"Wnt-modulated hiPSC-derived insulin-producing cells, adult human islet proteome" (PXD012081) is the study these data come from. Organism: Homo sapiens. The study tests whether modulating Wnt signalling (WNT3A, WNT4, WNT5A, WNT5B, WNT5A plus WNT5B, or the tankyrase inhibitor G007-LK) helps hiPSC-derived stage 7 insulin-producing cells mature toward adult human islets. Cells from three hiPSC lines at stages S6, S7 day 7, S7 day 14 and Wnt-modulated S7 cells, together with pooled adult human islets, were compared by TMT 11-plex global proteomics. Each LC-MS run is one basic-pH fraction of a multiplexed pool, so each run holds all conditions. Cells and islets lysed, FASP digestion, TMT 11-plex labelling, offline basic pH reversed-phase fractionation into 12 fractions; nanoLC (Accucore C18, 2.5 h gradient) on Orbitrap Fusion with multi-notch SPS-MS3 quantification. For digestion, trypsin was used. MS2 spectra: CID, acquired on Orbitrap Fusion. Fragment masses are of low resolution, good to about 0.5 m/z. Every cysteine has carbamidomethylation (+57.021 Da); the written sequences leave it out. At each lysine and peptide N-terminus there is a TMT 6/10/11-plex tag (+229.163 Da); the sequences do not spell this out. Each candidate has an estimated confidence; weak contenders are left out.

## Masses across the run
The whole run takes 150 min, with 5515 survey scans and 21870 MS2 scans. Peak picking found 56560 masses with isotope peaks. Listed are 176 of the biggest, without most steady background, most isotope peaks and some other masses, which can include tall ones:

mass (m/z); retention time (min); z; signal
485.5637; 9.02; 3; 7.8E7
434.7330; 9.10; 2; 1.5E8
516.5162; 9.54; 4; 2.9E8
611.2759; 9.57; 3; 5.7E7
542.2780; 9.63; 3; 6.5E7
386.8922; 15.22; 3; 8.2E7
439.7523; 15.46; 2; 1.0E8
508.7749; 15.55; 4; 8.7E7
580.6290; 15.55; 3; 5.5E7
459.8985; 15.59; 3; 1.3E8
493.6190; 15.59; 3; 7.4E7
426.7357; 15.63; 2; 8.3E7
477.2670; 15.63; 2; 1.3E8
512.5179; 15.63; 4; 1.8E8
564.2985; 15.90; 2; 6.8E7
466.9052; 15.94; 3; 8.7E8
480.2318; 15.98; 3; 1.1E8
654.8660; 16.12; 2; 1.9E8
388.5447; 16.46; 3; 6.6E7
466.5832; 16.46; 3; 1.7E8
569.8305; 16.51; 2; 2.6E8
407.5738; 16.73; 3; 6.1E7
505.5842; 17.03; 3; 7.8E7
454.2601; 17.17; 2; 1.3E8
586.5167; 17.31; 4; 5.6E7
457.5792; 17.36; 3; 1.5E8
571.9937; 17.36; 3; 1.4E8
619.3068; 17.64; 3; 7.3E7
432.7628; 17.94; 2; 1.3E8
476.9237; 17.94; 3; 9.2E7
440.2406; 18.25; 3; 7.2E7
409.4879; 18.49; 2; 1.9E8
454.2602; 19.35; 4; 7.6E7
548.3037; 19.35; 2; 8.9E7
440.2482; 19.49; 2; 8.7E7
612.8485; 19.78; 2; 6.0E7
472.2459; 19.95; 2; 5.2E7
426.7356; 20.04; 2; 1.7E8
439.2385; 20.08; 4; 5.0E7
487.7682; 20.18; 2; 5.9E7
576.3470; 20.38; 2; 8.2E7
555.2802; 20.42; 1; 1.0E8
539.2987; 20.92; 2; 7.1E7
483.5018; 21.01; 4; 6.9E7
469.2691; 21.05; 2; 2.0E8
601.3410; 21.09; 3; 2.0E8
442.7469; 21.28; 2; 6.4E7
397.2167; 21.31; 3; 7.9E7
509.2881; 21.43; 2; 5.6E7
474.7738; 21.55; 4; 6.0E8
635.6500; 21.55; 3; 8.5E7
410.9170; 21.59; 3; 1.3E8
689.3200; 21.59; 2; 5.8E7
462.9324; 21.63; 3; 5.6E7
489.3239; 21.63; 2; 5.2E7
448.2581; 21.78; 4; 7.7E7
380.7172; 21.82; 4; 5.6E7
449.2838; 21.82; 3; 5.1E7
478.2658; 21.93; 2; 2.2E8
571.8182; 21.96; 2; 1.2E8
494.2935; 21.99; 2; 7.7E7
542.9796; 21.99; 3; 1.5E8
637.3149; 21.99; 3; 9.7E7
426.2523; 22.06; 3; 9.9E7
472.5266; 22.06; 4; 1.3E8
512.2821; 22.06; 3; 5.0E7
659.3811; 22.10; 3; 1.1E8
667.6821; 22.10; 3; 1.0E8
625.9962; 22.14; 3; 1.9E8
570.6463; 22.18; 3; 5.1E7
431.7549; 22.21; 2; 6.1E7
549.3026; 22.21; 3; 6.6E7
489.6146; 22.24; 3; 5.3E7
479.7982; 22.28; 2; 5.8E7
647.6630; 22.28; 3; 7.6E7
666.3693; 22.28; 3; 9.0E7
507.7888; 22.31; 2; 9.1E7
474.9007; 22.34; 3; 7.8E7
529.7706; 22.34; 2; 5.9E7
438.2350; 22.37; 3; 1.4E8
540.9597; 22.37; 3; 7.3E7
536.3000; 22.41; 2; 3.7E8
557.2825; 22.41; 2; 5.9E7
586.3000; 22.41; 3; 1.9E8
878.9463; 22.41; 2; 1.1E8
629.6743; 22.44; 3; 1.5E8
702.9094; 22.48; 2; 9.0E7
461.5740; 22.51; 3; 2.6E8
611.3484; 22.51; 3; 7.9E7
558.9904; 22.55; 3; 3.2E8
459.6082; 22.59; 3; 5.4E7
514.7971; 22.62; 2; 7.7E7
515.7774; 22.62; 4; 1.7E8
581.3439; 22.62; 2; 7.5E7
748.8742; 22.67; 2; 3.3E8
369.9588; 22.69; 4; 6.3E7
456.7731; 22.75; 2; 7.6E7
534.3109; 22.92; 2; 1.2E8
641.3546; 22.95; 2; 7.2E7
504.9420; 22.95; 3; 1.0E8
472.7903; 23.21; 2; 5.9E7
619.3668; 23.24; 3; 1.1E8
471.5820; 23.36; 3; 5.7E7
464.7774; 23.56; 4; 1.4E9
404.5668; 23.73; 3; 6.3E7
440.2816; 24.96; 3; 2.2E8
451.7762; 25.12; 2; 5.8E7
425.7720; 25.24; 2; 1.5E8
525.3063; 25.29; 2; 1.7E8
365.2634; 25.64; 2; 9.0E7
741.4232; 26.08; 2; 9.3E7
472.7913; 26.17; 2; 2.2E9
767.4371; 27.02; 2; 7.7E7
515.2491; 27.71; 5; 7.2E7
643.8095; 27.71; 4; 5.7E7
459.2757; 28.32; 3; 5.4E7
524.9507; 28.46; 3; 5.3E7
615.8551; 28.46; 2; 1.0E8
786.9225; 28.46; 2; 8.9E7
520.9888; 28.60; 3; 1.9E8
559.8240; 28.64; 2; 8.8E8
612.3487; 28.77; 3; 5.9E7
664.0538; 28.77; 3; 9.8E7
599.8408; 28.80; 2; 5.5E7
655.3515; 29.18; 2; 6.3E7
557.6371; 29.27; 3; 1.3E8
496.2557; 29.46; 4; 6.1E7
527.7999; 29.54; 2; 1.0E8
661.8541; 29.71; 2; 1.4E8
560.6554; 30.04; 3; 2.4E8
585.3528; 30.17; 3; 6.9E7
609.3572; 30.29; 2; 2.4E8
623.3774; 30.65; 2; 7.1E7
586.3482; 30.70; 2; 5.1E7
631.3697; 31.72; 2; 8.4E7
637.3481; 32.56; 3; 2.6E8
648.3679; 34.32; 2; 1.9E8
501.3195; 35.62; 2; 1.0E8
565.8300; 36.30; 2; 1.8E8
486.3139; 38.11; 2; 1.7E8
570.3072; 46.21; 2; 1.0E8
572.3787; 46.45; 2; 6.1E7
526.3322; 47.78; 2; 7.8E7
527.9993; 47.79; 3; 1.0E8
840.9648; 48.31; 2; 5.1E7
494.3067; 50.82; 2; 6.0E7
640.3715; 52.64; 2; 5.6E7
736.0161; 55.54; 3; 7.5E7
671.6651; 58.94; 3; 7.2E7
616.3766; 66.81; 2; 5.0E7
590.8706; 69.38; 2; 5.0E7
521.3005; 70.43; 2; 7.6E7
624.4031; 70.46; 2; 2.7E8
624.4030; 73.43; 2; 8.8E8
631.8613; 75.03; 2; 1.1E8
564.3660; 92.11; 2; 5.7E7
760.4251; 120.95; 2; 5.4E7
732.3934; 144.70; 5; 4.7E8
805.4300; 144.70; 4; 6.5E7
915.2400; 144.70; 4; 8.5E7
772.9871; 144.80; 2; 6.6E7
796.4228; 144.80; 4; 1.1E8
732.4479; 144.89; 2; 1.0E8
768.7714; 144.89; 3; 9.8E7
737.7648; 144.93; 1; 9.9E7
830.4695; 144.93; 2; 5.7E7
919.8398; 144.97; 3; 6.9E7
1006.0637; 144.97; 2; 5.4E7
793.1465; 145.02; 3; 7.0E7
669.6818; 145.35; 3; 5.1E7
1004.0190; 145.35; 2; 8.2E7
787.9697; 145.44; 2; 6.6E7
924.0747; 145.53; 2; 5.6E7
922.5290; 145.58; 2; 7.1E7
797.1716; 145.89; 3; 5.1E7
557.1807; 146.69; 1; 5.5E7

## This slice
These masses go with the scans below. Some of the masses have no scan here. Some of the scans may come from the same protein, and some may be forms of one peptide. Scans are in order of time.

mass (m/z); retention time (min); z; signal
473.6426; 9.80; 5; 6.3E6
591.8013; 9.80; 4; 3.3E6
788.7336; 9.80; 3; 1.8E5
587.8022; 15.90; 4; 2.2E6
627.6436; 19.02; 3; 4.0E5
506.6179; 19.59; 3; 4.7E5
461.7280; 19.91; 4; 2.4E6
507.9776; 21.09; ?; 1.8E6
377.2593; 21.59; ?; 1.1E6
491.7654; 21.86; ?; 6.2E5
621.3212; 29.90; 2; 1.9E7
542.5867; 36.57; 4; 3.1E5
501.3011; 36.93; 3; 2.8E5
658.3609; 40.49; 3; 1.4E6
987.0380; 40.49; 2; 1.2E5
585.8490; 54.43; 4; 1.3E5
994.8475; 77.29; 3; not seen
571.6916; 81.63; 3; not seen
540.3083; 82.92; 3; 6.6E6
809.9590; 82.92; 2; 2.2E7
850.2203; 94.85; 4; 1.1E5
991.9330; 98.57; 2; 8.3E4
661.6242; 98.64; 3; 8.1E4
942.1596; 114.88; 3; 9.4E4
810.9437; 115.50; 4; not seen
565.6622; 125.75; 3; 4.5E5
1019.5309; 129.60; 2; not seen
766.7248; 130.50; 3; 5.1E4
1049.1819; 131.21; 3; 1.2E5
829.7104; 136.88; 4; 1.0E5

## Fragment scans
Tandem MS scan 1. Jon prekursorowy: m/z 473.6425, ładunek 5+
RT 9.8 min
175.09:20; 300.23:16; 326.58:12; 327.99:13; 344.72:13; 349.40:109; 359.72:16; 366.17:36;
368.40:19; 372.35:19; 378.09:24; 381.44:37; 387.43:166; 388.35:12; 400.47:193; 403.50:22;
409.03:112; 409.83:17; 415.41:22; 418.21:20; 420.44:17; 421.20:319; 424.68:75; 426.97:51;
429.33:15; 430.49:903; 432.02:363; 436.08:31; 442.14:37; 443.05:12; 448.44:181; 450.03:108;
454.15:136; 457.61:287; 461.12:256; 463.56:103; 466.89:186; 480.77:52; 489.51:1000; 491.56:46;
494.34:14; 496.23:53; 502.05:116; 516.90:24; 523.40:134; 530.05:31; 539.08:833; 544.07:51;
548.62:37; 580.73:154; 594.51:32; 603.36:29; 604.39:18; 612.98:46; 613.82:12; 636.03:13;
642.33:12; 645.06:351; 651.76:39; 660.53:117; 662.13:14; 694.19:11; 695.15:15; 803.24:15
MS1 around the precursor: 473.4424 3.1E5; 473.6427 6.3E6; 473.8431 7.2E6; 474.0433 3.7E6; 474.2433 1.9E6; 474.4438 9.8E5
Candidate: M[Oxidation]REHVM[Oxidation]NEVDTNKDR [95%]
Protein: Nucleobindin-2 (NUCB2, P80303)
Assigned peaks:
- y(1), 175.09
- b(7)^3+, 387.43
- b(4)^2+, 400.47
- b(8)^3+, 430.49
- y(5)^2+, 432.02
- b(5)^2+, 450.03
- b(9)^3+, 463.56
- y(6)^2+ or y(10)^3+, 489.51
- b(6)^2+, 523.40
- y(7)^2+, 539.08
- b(7)^2+, 580.73
- y(8)^2+, 603.36
- b(8)^2+, 645.06
- y(9)^2+, 660.53

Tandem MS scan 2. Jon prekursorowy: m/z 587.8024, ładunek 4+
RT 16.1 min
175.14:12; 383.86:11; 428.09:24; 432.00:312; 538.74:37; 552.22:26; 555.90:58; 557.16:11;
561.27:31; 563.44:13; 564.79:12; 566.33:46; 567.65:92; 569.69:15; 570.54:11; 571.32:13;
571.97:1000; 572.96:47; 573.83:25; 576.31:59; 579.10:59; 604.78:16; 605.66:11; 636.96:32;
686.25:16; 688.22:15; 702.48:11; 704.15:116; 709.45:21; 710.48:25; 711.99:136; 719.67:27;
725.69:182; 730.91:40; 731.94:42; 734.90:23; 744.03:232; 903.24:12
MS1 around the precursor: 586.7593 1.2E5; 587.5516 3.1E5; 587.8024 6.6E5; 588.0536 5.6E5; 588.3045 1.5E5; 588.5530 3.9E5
Compared with scan 1, the neutral mass is about 16.00 Da lighter. Recurring here: scan 1's y(5)^2+ and y(7)^2+. Moved by the same mass, divided by the ion's charge: that scan's b(8)^2+ to 636.96.
Candidate: M[Oxidation]REHVMNEVDTNKDR [60%]; else MREHVM[Oxidation]NEVDTNKDR [35%]
Localization is not certain.
Protein: Nucleobindin-2 (NUCB2, P80303)
Assigned peaks for the leading candidate:
- y(5)^2+, 432.00
- y(7)^2+, 538.74
- b(7)^2+, 571.97
- b(8)^2+, 636.96
- b(14)^3+ or y(10)^2+, 725.69
- b(10)-H2O^2+, 734.90
- b(10)^2+, 744.03

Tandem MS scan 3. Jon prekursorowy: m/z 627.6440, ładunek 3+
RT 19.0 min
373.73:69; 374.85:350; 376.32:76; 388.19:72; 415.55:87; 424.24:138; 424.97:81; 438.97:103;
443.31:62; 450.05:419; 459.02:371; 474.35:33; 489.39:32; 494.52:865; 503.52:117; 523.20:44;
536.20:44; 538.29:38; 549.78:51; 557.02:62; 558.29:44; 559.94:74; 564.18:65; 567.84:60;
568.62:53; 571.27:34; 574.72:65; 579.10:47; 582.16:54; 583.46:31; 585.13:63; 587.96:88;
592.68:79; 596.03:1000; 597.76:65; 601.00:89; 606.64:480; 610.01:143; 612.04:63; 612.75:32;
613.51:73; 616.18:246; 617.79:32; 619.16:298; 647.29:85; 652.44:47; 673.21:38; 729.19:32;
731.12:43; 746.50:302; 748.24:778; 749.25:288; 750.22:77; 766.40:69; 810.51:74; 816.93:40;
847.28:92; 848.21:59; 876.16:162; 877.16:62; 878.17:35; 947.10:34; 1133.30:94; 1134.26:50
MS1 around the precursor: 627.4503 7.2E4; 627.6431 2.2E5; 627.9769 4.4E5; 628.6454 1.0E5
Candidate: SCVAVTSAQPQNM[Oxidation]SR [99%]
Protein: Plexin-B2 (PLXNB2, O15031)
Assigned peaks:
- y(6)^2+, 374.85
- b(6)^2+, 424.24
- y(7)^2+, 438.97
- b(2)-H2O or b(7)-H2O^2+, 459.02
- y(8)^2+, 474.35
- b(8)-H2O^2+, 494.52
- b(8)^2+, 503.52
- y(4), 523.20
- b(10)-H2O^2+, 606.64
- b(10)^2+, 616.18
- y(11)^2+, 617.79
- a(4), 619.16
- b(4), 647.29
- b(5), 746.50
- y(6), 748.24
- y(6) isotope, 749.25
- b(6), 847.28
- b(6) isotope, 848.21
- y(7), 876.16
- y(7) isotope, 877.16
- b(9), 1133.30
- b(9) isotope, 1134.26

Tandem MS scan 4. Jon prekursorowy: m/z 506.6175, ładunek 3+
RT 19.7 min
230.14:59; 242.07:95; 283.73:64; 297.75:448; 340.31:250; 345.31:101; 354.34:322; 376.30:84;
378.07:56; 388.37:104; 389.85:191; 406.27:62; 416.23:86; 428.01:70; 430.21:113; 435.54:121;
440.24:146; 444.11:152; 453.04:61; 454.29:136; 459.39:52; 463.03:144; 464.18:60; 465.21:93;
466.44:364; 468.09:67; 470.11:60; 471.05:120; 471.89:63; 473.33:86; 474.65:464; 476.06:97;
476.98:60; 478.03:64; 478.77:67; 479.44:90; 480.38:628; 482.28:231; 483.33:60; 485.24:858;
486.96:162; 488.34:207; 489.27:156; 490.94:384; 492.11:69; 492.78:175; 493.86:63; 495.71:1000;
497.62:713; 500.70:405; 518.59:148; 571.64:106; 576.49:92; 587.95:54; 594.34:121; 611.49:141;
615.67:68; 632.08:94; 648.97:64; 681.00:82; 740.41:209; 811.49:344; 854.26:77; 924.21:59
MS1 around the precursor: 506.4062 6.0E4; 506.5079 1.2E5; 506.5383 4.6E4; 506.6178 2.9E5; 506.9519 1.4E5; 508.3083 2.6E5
Candidate: VHQIAEEHGLR [99%]
Protein: DNA-binding protein SMUBP-2 (IGHMBP2, P38935)
Assigned peaks:
- b(3)^2+, 297.75
- y(3), 345.31
- b(4)^2+, 354.34
- b(5)^2+, 389.85
- y(7)^2+, 406.27
- y(8)^2+, 463.03
- b(2), 466.44
- y(4), 482.28
- y(4) isotope, 483.33
- prec-H2O^3+, 500.70
- b(3)-H2O, 576.49
- b(3), 594.34
- y(5), 611.49
- y(6), 740.41
- y(7), 811.49

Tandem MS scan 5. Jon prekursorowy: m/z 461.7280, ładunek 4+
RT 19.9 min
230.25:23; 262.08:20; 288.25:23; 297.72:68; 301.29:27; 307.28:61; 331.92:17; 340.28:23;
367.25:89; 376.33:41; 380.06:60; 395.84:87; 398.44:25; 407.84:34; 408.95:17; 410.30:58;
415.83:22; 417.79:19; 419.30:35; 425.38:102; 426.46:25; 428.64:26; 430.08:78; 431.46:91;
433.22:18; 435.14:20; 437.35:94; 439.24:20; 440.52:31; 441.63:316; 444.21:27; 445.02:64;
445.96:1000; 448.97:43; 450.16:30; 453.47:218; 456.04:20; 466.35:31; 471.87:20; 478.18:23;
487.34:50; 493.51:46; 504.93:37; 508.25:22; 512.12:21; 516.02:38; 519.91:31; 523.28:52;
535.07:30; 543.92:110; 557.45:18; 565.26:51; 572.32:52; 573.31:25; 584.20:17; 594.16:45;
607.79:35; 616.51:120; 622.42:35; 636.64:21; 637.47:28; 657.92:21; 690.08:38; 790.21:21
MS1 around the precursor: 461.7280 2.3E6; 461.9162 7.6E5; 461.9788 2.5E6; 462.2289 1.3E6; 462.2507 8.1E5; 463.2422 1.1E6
Candidate: HVM[Oxidation]SNTGNWM[Oxidation]HIR [99%]
Protein: Nucleoporin NUP35 (NUP35, Q8NFH5)
Assigned peaks:
- y(2), 288.25
- b(1), 367.25
- y(3), 425.38
- y(3) isotope, 426.46
- b(2), 466.35
- b(8)^2+, 543.92
- y(4), 572.32
- y(4) isotope, 573.31
- y(10)^2+, 616.51

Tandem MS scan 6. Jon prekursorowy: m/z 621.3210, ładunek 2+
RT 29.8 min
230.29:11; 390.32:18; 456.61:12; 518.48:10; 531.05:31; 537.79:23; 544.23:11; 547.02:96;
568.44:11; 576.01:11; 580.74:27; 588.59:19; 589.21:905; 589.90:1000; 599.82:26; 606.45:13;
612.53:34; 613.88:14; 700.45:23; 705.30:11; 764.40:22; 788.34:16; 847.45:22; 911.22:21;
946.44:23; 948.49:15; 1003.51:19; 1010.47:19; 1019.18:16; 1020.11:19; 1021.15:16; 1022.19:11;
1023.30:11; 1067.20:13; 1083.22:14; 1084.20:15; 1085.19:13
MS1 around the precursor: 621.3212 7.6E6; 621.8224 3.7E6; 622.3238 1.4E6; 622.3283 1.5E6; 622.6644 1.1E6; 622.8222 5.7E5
Candidate: CM[Oxidation]VQFVGR [99%]
Protein: Mitochondrial carrier homolog 1 (MTCH1, Q9NZJ7)
Assigned peaks:
- y(5)-NH3, 589.21
- prec-H2O^2+, 612.53
- b(4), 764.40
- b(5), 911.22

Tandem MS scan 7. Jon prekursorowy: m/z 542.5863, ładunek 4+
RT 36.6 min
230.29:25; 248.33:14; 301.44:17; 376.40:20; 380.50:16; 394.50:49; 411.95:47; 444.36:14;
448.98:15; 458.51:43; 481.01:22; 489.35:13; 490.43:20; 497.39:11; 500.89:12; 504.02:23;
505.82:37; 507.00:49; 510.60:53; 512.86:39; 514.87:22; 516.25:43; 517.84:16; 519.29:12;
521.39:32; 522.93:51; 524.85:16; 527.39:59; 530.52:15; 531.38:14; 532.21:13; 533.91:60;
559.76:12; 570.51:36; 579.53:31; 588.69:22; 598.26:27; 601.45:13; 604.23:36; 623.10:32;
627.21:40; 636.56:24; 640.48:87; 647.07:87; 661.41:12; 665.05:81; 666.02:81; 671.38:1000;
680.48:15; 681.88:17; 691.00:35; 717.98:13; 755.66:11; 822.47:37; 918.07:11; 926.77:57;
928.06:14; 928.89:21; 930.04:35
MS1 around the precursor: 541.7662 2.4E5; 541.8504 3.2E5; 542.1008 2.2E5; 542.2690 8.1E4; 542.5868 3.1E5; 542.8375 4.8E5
Candidate: AKEQIENYKK [99%]
Protein: Alpha-(1,6)-fucosyltransferase (FUT8, Q9BYC5)
Assigned peaks:
- b(5)^2+, 514.87
- b(6)^2+, 579.53
- b(7)^2+, 636.56
- b(2)-H2O, 640.48
- y(7)^2+, 691.00

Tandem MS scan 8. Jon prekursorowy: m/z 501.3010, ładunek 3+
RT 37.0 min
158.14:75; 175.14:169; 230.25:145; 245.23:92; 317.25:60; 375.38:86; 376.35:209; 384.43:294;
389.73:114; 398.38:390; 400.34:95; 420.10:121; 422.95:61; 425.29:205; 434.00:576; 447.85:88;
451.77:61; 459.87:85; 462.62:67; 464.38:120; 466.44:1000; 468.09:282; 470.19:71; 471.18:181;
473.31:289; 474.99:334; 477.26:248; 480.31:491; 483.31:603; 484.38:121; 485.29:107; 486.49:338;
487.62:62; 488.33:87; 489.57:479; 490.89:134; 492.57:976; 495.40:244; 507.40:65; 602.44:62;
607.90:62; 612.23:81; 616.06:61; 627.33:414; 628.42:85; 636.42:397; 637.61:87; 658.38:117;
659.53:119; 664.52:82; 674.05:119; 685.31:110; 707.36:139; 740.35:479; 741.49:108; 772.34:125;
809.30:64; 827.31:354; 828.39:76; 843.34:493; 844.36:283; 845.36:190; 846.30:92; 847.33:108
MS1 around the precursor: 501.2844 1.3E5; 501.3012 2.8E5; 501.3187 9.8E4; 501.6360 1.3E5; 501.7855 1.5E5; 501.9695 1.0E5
Candidate: TVNNHAFLK [95%]
Protein: DNA-binding protein SMUBP-2 (IGHMBP2, P38935)
Assigned peaks:
- y(2)^2+, 245.23
- y(1), 376.35
- b(5)^2+, 398.38
- y(5)^2+, 422.95
- b(6)^2+, 434.00
- y(2), 489.57
- prec-H2O^3+, 495.40
- b(7)^2+, 507.40
- y(3), 636.42
- y(3) isotope, 637.61
- b(4), 658.38
- y(4), 707.36

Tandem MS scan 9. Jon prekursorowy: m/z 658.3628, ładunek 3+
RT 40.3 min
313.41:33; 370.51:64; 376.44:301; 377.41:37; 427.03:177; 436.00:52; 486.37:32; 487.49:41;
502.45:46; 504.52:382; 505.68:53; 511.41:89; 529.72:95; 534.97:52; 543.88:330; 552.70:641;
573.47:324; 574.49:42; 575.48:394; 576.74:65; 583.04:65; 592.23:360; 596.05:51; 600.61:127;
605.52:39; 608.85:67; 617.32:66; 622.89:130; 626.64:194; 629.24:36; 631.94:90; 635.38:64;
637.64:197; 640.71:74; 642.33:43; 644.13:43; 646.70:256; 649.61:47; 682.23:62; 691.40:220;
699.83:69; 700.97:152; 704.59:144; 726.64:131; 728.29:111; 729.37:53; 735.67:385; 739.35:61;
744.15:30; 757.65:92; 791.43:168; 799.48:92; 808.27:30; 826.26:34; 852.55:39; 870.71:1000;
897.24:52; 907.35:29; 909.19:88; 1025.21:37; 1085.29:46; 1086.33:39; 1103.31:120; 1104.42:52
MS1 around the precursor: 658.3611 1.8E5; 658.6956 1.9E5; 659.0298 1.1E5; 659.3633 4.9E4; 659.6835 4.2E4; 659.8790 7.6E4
Candidate: GSQAPSLPNTSEAQK [99%]
Protein: Probable ATP-dependent RNA helicase DDX10 (DDX10, Q13206)
Assigned peaks:
- y(1), 376.44
- y(1) isotope, 377.41
- b(7)-H2O^2+, 427.03
- b(7)^2+, 436.00
- y(2)-NH3, 487.49
- b(3), 502.45
- y(2), 504.52
- y(2) isotope, 505.68
- y(8)^2+, 552.70
- b(4), 573.47
- b(4) isotope, 574.49
- y(3), 575.48
- b(10)^2+, 592.23
- b(11)-H2O^2+, 626.64
- y(11)^2+, 700.97
- y(4), 704.59
- b(13)-H2O^2+, 726.64
- b(13)^2+, 735.67
- b(6), 757.65
- b(14)^2+, 799.48
- b(7), 870.71

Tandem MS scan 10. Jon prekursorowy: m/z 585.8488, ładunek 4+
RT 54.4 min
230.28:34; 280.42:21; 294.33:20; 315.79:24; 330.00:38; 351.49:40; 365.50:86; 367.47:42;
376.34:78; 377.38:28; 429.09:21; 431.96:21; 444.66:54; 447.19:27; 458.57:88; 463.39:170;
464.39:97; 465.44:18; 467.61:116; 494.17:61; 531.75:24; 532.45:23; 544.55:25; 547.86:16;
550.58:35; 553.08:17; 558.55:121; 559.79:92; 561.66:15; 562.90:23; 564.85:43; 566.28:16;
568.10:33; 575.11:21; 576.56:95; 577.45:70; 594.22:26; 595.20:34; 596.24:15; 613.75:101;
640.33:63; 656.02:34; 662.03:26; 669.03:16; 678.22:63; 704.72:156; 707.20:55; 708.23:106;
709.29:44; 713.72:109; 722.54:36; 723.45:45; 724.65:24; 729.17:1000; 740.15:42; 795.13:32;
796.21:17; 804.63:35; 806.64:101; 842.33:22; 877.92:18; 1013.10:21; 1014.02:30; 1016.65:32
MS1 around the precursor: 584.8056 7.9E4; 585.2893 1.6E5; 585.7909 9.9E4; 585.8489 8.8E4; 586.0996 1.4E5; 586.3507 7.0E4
Candidate: KAAWAEYEAEKK [99%]
Protein: Transcriptional regulator ATRX (ATRX, P46100)
Assigned peaks:
- b(3)^2+, 365.50
- y(1), 376.34
- y(1) isotope, 377.38
- b(4)^2+, 458.57
- y(4)^2+, 467.61
- b(6)^2+, 558.55
- y(6)^2+, 613.75
- b(8)^2+ or y(8)-H2O^2+, 704.72
- y(8)^2+, 713.72
- b(3), 729.17
- b(9)^2+, 740.15
- b(10)^2+, 804.63
- y(9)^2+, 806.64

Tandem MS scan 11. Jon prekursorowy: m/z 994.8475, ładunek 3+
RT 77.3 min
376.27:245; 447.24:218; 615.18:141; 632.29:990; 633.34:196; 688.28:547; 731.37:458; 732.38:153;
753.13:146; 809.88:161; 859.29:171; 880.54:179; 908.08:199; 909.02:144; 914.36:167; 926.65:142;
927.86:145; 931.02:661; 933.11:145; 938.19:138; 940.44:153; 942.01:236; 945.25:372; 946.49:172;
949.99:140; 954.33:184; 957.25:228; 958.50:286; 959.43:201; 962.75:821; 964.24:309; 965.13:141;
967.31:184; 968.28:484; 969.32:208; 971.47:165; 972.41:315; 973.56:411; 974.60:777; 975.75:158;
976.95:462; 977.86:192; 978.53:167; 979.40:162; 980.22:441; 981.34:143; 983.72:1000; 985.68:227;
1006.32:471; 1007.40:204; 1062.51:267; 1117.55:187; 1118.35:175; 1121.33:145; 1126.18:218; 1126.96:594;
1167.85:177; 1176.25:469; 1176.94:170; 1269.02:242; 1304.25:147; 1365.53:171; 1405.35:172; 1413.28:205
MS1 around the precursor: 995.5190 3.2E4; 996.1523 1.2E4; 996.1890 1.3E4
Candidate: unassigned

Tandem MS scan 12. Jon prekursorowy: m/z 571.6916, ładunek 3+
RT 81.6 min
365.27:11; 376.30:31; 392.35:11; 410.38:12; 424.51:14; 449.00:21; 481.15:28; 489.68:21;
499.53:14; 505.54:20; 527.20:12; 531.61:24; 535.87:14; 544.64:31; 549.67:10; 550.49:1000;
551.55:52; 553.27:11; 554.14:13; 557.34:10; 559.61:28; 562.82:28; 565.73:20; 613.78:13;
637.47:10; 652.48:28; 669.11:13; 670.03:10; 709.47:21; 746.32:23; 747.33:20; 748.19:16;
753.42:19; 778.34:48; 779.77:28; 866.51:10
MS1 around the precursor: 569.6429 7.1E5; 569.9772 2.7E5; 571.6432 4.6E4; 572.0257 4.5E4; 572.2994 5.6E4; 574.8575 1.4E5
Candidate: KM[Oxidation]ILTFEK [90%]
Protein: Beta-catenin-like protein 1 (CTNNBL1, Q8WYA6)
Assigned peaks:
- y(1), 376.30
- y(2), 505.54
- b(5)^2+, 531.61
- a(1), 559.61
- y(3), 652.48

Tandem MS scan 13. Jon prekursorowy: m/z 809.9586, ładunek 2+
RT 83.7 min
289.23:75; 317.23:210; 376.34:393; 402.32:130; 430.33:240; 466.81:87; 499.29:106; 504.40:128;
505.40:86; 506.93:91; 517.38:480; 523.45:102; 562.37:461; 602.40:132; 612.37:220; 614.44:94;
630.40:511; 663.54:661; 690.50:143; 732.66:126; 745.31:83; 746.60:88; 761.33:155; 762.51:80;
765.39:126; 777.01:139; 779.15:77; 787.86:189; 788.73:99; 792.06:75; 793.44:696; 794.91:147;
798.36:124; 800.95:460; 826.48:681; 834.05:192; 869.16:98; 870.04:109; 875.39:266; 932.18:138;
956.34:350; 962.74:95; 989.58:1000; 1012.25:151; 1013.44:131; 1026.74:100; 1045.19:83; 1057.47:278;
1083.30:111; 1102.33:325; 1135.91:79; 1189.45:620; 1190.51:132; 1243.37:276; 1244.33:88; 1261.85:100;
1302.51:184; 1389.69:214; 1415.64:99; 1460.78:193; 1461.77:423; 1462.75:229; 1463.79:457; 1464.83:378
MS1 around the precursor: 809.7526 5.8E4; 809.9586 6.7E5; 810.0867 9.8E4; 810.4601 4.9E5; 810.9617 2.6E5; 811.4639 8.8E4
Candidate: SISLYYTGEK [99%]
Protein: Nucleolin (NCL, P19338)
Assigned peaks:
- a(1), 289.23
- b(1), 317.23
- y(1), 376.34
- a(2), 402.32
- b(2), 430.33
- b(3)-H2O, 499.29
- b(3), 517.38
- y(3), 562.37
- a(4), 602.40
- b(4)-H2O, 612.37
- b(4), 630.40
- y(4), 663.54
- b(5), 793.44
- prec-H2O^2+, 800.95
- y(5), 826.48
- y(6), 989.58
- b(7), 1057.47

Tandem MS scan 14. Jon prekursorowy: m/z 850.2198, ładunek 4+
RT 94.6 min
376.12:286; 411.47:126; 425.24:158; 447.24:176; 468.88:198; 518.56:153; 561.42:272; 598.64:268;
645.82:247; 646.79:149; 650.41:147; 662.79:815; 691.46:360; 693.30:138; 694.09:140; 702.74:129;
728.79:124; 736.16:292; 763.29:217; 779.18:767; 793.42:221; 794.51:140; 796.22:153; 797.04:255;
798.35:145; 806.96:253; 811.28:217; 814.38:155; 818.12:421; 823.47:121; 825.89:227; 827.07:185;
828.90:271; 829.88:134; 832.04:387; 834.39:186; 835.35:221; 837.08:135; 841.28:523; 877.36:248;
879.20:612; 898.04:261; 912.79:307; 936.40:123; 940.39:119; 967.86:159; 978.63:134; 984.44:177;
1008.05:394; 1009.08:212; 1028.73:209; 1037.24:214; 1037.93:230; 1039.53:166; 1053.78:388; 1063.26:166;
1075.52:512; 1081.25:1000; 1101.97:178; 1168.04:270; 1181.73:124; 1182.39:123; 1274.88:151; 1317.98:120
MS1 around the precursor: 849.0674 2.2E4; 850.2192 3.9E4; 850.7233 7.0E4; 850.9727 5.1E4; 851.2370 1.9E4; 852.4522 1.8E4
Candidate: KYVSVCEGPLKEQEWNTTNAK [99%]
Protein: RAB7A-interacting MON1-CCZ1 complex subunit 1 (RIMOC1, A6NDU8)
Assigned peaks:
- y(1), 376.12
- b(3)^2+, 425.24
- y(2), 447.24
- b(4)^2+, 468.88
- b(5)^2+, 518.56
- y(3), 561.42
- b(6)^2+, 598.64
- b(7)^2+, 662.79
- b(8)^2+, 691.46
- y(5), 763.29
- b(14)^3+, 779.18
- b(15)^3+, 841.28
- y(6), 877.36
- b(16)^3+, 879.20
- b(17)^3+, 912.79
- b(4), 936.40
- y(14)^2+, 1037.93
- b(12)^2+, 1039.53
- y(15)^2+, 1101.97
- b(14)^2+, 1168.04
- y(16)^2+, 1182.39

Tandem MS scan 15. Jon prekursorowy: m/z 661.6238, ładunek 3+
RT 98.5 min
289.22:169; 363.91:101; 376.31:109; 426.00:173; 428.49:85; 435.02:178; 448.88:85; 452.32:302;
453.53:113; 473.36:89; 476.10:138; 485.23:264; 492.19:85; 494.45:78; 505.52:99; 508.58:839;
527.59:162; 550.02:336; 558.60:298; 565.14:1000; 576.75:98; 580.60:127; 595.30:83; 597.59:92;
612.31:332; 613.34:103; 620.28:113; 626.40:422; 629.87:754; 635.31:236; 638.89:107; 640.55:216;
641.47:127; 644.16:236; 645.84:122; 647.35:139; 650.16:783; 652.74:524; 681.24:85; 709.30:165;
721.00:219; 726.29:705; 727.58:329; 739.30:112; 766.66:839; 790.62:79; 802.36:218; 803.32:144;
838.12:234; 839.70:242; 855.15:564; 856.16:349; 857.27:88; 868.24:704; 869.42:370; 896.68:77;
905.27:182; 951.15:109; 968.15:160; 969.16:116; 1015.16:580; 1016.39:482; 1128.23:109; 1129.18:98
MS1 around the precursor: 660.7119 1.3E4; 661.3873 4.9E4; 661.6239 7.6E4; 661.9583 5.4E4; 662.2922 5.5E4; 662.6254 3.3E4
Candidate: DFCSEFLENCYNR [99%]
Protein: Protein timeless homolog (TIMELESS, Q9UNS1)
Assigned peaks:
- y(2), 289.22
- y(5)^2+, 363.91
- y(6)^2+, 428.49
- y(3), 452.32
- b(2), 492.19
- b(6)^2+, 508.58
- y(8)^2+, 558.60
- b(7)^2+, 565.14
- y(4)-NH3, 595.30
- y(4), 612.31
- y(4) isotope, 613.34
- b(8)-H2O^2+, 620.28
- y(5)-NH3, 709.30
- y(5), 726.29
- b(4), 739.30
- b(10)^2+, 766.66
- y(6), 855.15
- y(6) isotope, 856.16
- b(5), 868.24
- b(5) isotope, 869.42
- b(12)-NH3^2+, 896.68

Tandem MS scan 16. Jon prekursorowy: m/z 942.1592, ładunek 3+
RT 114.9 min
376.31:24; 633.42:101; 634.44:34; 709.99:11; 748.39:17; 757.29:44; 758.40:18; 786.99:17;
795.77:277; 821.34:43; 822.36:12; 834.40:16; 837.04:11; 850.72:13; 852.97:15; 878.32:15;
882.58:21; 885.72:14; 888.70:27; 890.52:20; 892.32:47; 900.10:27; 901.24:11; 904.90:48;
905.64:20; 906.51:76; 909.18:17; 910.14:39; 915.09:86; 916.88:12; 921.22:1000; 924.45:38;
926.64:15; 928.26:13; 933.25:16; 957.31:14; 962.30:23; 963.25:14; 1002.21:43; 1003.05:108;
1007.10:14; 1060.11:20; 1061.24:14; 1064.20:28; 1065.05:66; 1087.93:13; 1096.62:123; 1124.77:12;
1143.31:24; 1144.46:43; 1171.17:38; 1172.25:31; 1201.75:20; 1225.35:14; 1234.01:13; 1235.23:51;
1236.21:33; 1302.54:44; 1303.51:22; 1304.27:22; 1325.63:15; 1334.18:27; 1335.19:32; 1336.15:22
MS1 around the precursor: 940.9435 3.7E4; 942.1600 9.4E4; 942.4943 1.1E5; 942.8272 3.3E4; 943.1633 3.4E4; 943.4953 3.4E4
Candidate: EAM[Oxidation]EDGEIDGNKVTLDWAK [99%]
Protein: Nucleolin (NCL, P19338)
Assigned peaks:
- y(1), 376.31
- y(3), 633.42
- y(3) isotope, 634.44
- y(10)^2+, 795.77
- b(5), 821.34
- b(5) isotope, 822.36
- b(12)^2+, 882.58
- y(14)^2+, 1003.05
- b(16)^2+, 1096.62

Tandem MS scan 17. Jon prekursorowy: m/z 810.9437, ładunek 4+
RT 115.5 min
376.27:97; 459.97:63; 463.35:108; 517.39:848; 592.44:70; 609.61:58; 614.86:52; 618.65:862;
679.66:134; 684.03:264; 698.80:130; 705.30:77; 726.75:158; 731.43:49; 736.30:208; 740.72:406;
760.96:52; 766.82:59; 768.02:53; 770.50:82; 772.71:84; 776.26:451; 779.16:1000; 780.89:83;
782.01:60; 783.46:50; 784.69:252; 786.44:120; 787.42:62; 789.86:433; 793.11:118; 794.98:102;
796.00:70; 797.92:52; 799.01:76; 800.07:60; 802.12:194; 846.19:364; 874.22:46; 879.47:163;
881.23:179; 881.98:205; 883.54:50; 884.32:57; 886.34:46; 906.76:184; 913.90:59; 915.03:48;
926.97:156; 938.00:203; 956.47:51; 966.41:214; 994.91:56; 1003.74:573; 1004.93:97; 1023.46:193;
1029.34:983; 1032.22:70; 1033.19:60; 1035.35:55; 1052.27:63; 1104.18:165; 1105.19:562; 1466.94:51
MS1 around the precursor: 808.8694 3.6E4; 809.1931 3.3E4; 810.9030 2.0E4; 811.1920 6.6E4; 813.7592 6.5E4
Candidate: DSKEDSDMLAAGGKIESNLESK [99%]
Protein: Reticulon-4 (RTN4, Q9NQC3)
Assigned peaks:
- y(1), 376.27
- b(4)^2+, 459.97
- y(2), 463.35
- b(5)^2+, 517.39
- y(3), 592.44
- b(7)^2+, 618.65
- b(8)^2+, 684.03
- b(14)^3+, 698.80
- y(4), 705.30
- b(15)^3+, 736.30
- b(9)^2+, 740.72
- b(10)^2+, 776.26
- b(16)^3+, 779.16
- y(12)^2+, 846.19
- y(13)^2+, 881.98
- b(20)^3+, 926.97
- y(14)^2+, 938.00
- y(21)^3+, 966.41
- y(15)^2+, 1003.74
- y(7), 1035.35
- y(16)-H2O^2+, 1052.27

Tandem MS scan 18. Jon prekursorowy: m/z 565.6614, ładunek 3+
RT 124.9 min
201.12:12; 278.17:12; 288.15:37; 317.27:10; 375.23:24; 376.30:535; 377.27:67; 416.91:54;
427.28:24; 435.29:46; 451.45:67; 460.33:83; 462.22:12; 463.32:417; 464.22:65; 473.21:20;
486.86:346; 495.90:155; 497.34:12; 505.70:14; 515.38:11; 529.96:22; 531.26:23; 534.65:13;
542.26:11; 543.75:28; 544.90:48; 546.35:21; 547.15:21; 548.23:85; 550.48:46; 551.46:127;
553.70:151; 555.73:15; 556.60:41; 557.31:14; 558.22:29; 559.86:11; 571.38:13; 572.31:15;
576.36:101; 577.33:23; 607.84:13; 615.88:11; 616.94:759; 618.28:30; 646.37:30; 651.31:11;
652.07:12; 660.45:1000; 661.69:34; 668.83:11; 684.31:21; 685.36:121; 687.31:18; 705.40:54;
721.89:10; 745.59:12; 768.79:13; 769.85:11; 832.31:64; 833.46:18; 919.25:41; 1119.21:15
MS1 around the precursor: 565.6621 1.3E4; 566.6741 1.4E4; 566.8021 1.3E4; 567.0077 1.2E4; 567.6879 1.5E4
Candidate: SPSAIFSAELSK [99%]
Protein: Reticulon-4 (RTN4, Q9NQC3)
Assigned peaks:
- y(1), 376.30
- y(1) isotope, 377.27
- b(6)^2+, 416.91
- b(7)^2+, 460.33
- y(2), 463.32
- y(2) isotope, 464.22
- b(8)-H2O^2+, 486.86
- b(8)^2+, 495.90
- b(9)-H2O^2+, 551.46
- y(8)-NH3^2+ or y(8)-H2O^2+, 553.70
- y(3), 576.36
- y(3) isotope, 577.33
- b(10)^2+, 616.94
- b(11)^2+, 660.45
- b(5), 685.36
- y(4), 705.40
- b(6), 832.31
- b(6) isotope, 833.46

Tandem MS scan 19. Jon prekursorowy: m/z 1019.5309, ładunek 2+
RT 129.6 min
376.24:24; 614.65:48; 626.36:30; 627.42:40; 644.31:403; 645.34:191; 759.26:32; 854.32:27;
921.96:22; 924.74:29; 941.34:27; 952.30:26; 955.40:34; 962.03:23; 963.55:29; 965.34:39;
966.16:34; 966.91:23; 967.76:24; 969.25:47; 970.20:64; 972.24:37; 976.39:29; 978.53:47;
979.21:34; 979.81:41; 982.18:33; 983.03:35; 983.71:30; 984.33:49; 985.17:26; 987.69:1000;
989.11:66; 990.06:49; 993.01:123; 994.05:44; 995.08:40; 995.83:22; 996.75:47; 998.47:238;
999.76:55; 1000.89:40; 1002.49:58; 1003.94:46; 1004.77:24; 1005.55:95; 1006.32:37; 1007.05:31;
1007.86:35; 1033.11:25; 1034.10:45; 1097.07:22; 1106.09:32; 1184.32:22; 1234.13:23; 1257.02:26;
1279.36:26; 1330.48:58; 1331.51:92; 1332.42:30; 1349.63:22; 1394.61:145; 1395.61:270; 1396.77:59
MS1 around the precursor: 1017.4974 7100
Candidate: AM[Oxidation]IEVEDFVDPNGK [90%]
Protein: Golgi-specific brefeldin A-resistance guanine nucleotide exchange factor 1 (GBF1, Q92538)
Assigned peaks:
- y(1), 376.24
- y(4)-H2O, 626.36
- y(4)-NH3, 627.42
- y(4), 644.31
- y(4) isotope, 645.34
- y(5), 759.26
- y(7), 1005.55
- y(10)-NH3, 1331.51
- y(10)-NH3 isotope, 1332.42
- b(10), 1394.61

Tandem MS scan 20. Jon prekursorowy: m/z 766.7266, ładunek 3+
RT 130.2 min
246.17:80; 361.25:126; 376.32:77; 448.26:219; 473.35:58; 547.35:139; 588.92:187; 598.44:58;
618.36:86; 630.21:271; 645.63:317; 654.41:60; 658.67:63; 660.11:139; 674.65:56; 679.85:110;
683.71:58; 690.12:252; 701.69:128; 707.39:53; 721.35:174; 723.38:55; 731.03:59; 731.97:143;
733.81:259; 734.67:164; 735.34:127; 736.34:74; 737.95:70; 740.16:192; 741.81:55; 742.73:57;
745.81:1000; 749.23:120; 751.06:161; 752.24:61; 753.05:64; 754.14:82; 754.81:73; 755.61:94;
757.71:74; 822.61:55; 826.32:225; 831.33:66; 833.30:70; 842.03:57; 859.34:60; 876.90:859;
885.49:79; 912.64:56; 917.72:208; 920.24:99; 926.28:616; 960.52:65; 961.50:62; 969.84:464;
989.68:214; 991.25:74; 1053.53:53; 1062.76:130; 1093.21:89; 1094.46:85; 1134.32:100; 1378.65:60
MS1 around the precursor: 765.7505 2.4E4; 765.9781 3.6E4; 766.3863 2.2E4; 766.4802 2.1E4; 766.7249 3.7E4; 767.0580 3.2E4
Candidate: LGNDFM[Oxidation]GITLASSQAVSN[Deamidated]AR [90%]
Protein: Glyoxalase domain-containing protein 4 (GLOD4, Q9HC38)
Assigned peaks:
- y(2), 246.17
- y(3), 361.25
- y(4), 448.26
- y(5), 547.35
- y(6), 618.36
- b(10)-H2O^2+, 645.63
- b(10)^2+, 654.41
- y(13)^2+, 660.11
- b(11)^2+, 690.12
- b(12)^2+, 733.81
- y(15)-H2O^2+, 753.05
- y(8), 833.30
- b(15)^2+, 876.90
- b(16)^2+, 926.28
- b(17)-H2O^2+, 960.52
- b(17)^2+, 969.84
- b(19)-H2O^2+, 1053.53
- b(19)^2+, 1062.76
- b(11), 1378.65

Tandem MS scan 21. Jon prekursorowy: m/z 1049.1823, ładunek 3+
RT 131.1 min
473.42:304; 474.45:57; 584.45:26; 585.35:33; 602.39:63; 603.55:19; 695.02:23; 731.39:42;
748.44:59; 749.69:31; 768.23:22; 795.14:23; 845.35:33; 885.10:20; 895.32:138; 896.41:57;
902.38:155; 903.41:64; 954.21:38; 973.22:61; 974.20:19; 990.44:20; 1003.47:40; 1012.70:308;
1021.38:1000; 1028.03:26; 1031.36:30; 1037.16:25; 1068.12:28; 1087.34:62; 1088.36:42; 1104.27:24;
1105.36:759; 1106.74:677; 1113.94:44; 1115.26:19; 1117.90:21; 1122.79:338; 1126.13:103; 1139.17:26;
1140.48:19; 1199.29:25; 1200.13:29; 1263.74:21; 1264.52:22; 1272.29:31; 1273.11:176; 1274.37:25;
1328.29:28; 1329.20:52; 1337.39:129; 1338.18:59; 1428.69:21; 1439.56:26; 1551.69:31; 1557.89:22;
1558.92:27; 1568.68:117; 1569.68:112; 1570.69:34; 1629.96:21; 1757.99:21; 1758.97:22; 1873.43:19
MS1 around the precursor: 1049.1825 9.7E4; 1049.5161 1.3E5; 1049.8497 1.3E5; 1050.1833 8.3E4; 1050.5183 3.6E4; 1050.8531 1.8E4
Candidate: LLEYM[Oxidation]PLPPEEAEN[Deamidated]GENAGNEEPK [55%]; else LLEYM[Oxidation]PLPPEEAENGEN[Deamidated]AGNEEPK [40%]
Localization is not certain.
Protein: Apoptosis inhibitor 5 (API5, Q9BZZ5)
Assigned peaks for the leading candidate:
- y(2), 473.42
- y(2) isotope, 474.45
- y(3), 602.39
- y(3) isotope, 603.55
- y(4), 731.39
- b(4), 748.44
- y(5), 845.35
- b(5), 895.32
- b(5) isotope, 896.41
- y(6), 902.38
- y(6) isotope, 903.41
- y(17)^2+, 1021.38
- b(7), 1105.36
- b(18)^2+, 1122.79
- y(19)^2+, 1126.13
- b(22)^2+, 1337.39
- b(10), 1428.69
- b(11), 1557.89
- b(11) isotope, 1558.92
- b(13), 1757.99
- b(13) isotope, 1758.97

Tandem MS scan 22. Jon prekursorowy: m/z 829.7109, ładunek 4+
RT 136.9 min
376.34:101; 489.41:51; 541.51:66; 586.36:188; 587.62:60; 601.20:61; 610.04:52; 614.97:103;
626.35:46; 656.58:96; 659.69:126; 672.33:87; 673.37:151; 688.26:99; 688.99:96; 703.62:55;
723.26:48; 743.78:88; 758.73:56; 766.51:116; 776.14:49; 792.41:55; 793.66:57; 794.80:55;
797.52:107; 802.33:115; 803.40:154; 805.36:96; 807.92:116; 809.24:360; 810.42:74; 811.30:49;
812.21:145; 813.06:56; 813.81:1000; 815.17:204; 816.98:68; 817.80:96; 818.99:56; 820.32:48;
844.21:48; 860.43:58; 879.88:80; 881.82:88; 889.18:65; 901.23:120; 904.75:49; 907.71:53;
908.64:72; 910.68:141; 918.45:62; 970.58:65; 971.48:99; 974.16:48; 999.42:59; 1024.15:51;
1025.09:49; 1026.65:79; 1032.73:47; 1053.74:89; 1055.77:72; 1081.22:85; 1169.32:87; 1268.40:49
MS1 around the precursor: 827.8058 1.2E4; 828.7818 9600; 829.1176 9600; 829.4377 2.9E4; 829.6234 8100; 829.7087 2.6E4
Candidate: AKLEAQEM[Oxidation]PSQLFTLGASEHSPLK [99%]
Protein: Nectin-2 (NECTIN2, Q92692)
Assigned peaks:
- y(1), 376.34
- y(2), 489.41
- y(3), 586.36
- b(7)^2+, 614.97
- y(4), 673.37
- b(8)^2+, 688.26
- y(5)-H2O, 792.41
- y(13)^2+, 815.17
- b(20)^3+, 881.82
- b(12)^2+, 901.23
- b(5), 971.48
- y(7), 1026.65

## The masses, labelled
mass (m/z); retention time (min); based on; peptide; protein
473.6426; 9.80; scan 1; M[Oxidation]REHVM[Oxidation]NEVDTNKDR; NUCB2
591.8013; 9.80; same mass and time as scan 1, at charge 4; M[Oxidation]REHVM[Oxidation]NEVDTNKDR; NUCB2
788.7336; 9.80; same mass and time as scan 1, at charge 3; M[Oxidation]REHVM[Oxidation]NEVDTNKDR; NUCB2
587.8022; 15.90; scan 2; M[Oxidation]REHVMNEVDTNKDR (site uncertain); NUCB2
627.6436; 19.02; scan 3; SCVAVTSAQPQNM[Oxidation]SR; PLXNB2
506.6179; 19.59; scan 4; VHQIAEEHGLR; IGHMBP2
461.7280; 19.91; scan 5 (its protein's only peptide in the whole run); HVM[Oxidation]SNTGNWM[Oxidation]HIR; NUP35 (rests on one peptide)
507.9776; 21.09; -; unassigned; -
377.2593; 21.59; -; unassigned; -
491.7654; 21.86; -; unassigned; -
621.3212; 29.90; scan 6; CM[Oxidation]VQFVGR; MTCH1
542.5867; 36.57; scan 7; AKEQIENYKK; FUT8
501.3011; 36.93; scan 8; TVNNHAFLK; IGHMBP2
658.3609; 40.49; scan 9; GSQAPSLPNTSEAQK; DDX10
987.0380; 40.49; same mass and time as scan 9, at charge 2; GSQAPSLPNTSEAQK; DDX10
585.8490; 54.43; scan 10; KAAWAEYEAEKK; ATRX
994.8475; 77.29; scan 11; unassigned; -
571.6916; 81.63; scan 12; KM[Oxidation]ILTFEK; CTNNBL1
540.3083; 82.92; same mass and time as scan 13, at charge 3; SISLYYTGEK; NCL
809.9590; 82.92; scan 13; SISLYYTGEK; NCL
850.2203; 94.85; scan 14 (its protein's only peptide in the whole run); KYVSVCEGPLKEQEWNTTNAK; RIMOC1 (rests on one peptide)
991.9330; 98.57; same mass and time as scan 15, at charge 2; DFCSEFLENCYNR; TIMELESS
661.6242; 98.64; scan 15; DFCSEFLENCYNR; TIMELESS
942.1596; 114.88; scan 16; EAM[Oxidation]EDGEIDGNKVTLDWAK; NCL
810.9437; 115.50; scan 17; DSKEDSDMLAAGGKIESNLESK; RTN4
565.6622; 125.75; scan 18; SPSAIFSAELSK; RTN4
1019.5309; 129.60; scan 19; AM[Oxidation]IEVEDFVDPNGK; GBF1
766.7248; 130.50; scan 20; LGNDFM[Oxidation]GITLASSQAVSN[Deamidated]AR; GLOD4
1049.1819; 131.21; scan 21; LLEYM[Oxidation]PLPPEEAEN[Deamidated]GENAGNEEPK (site uncertain); API5
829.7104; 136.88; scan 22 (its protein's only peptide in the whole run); AKLEAQEM[Oxidation]PSQLFTLGASEHSPLK; NECTIN2 (rests on one peptide)

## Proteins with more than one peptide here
- Scans 4 and 8: 2 peptides of DNA-binding protein SMUBP-2 (IGHMBP2, P38935). These scans cover residues 616-624 and 758-768 of its 993 residues.
- Scans 13 and 16: 2 peptides of Nucleolin (NCL, P19338). These scans cover residues 458-467 and 628-646 of its 710 residues.
- Scans 17 and 18: 2 peptides of Reticulon-4 (RTN4, Q9NQC3). These scans cover residues 398-419 and 991-1002 of its 1192 residues.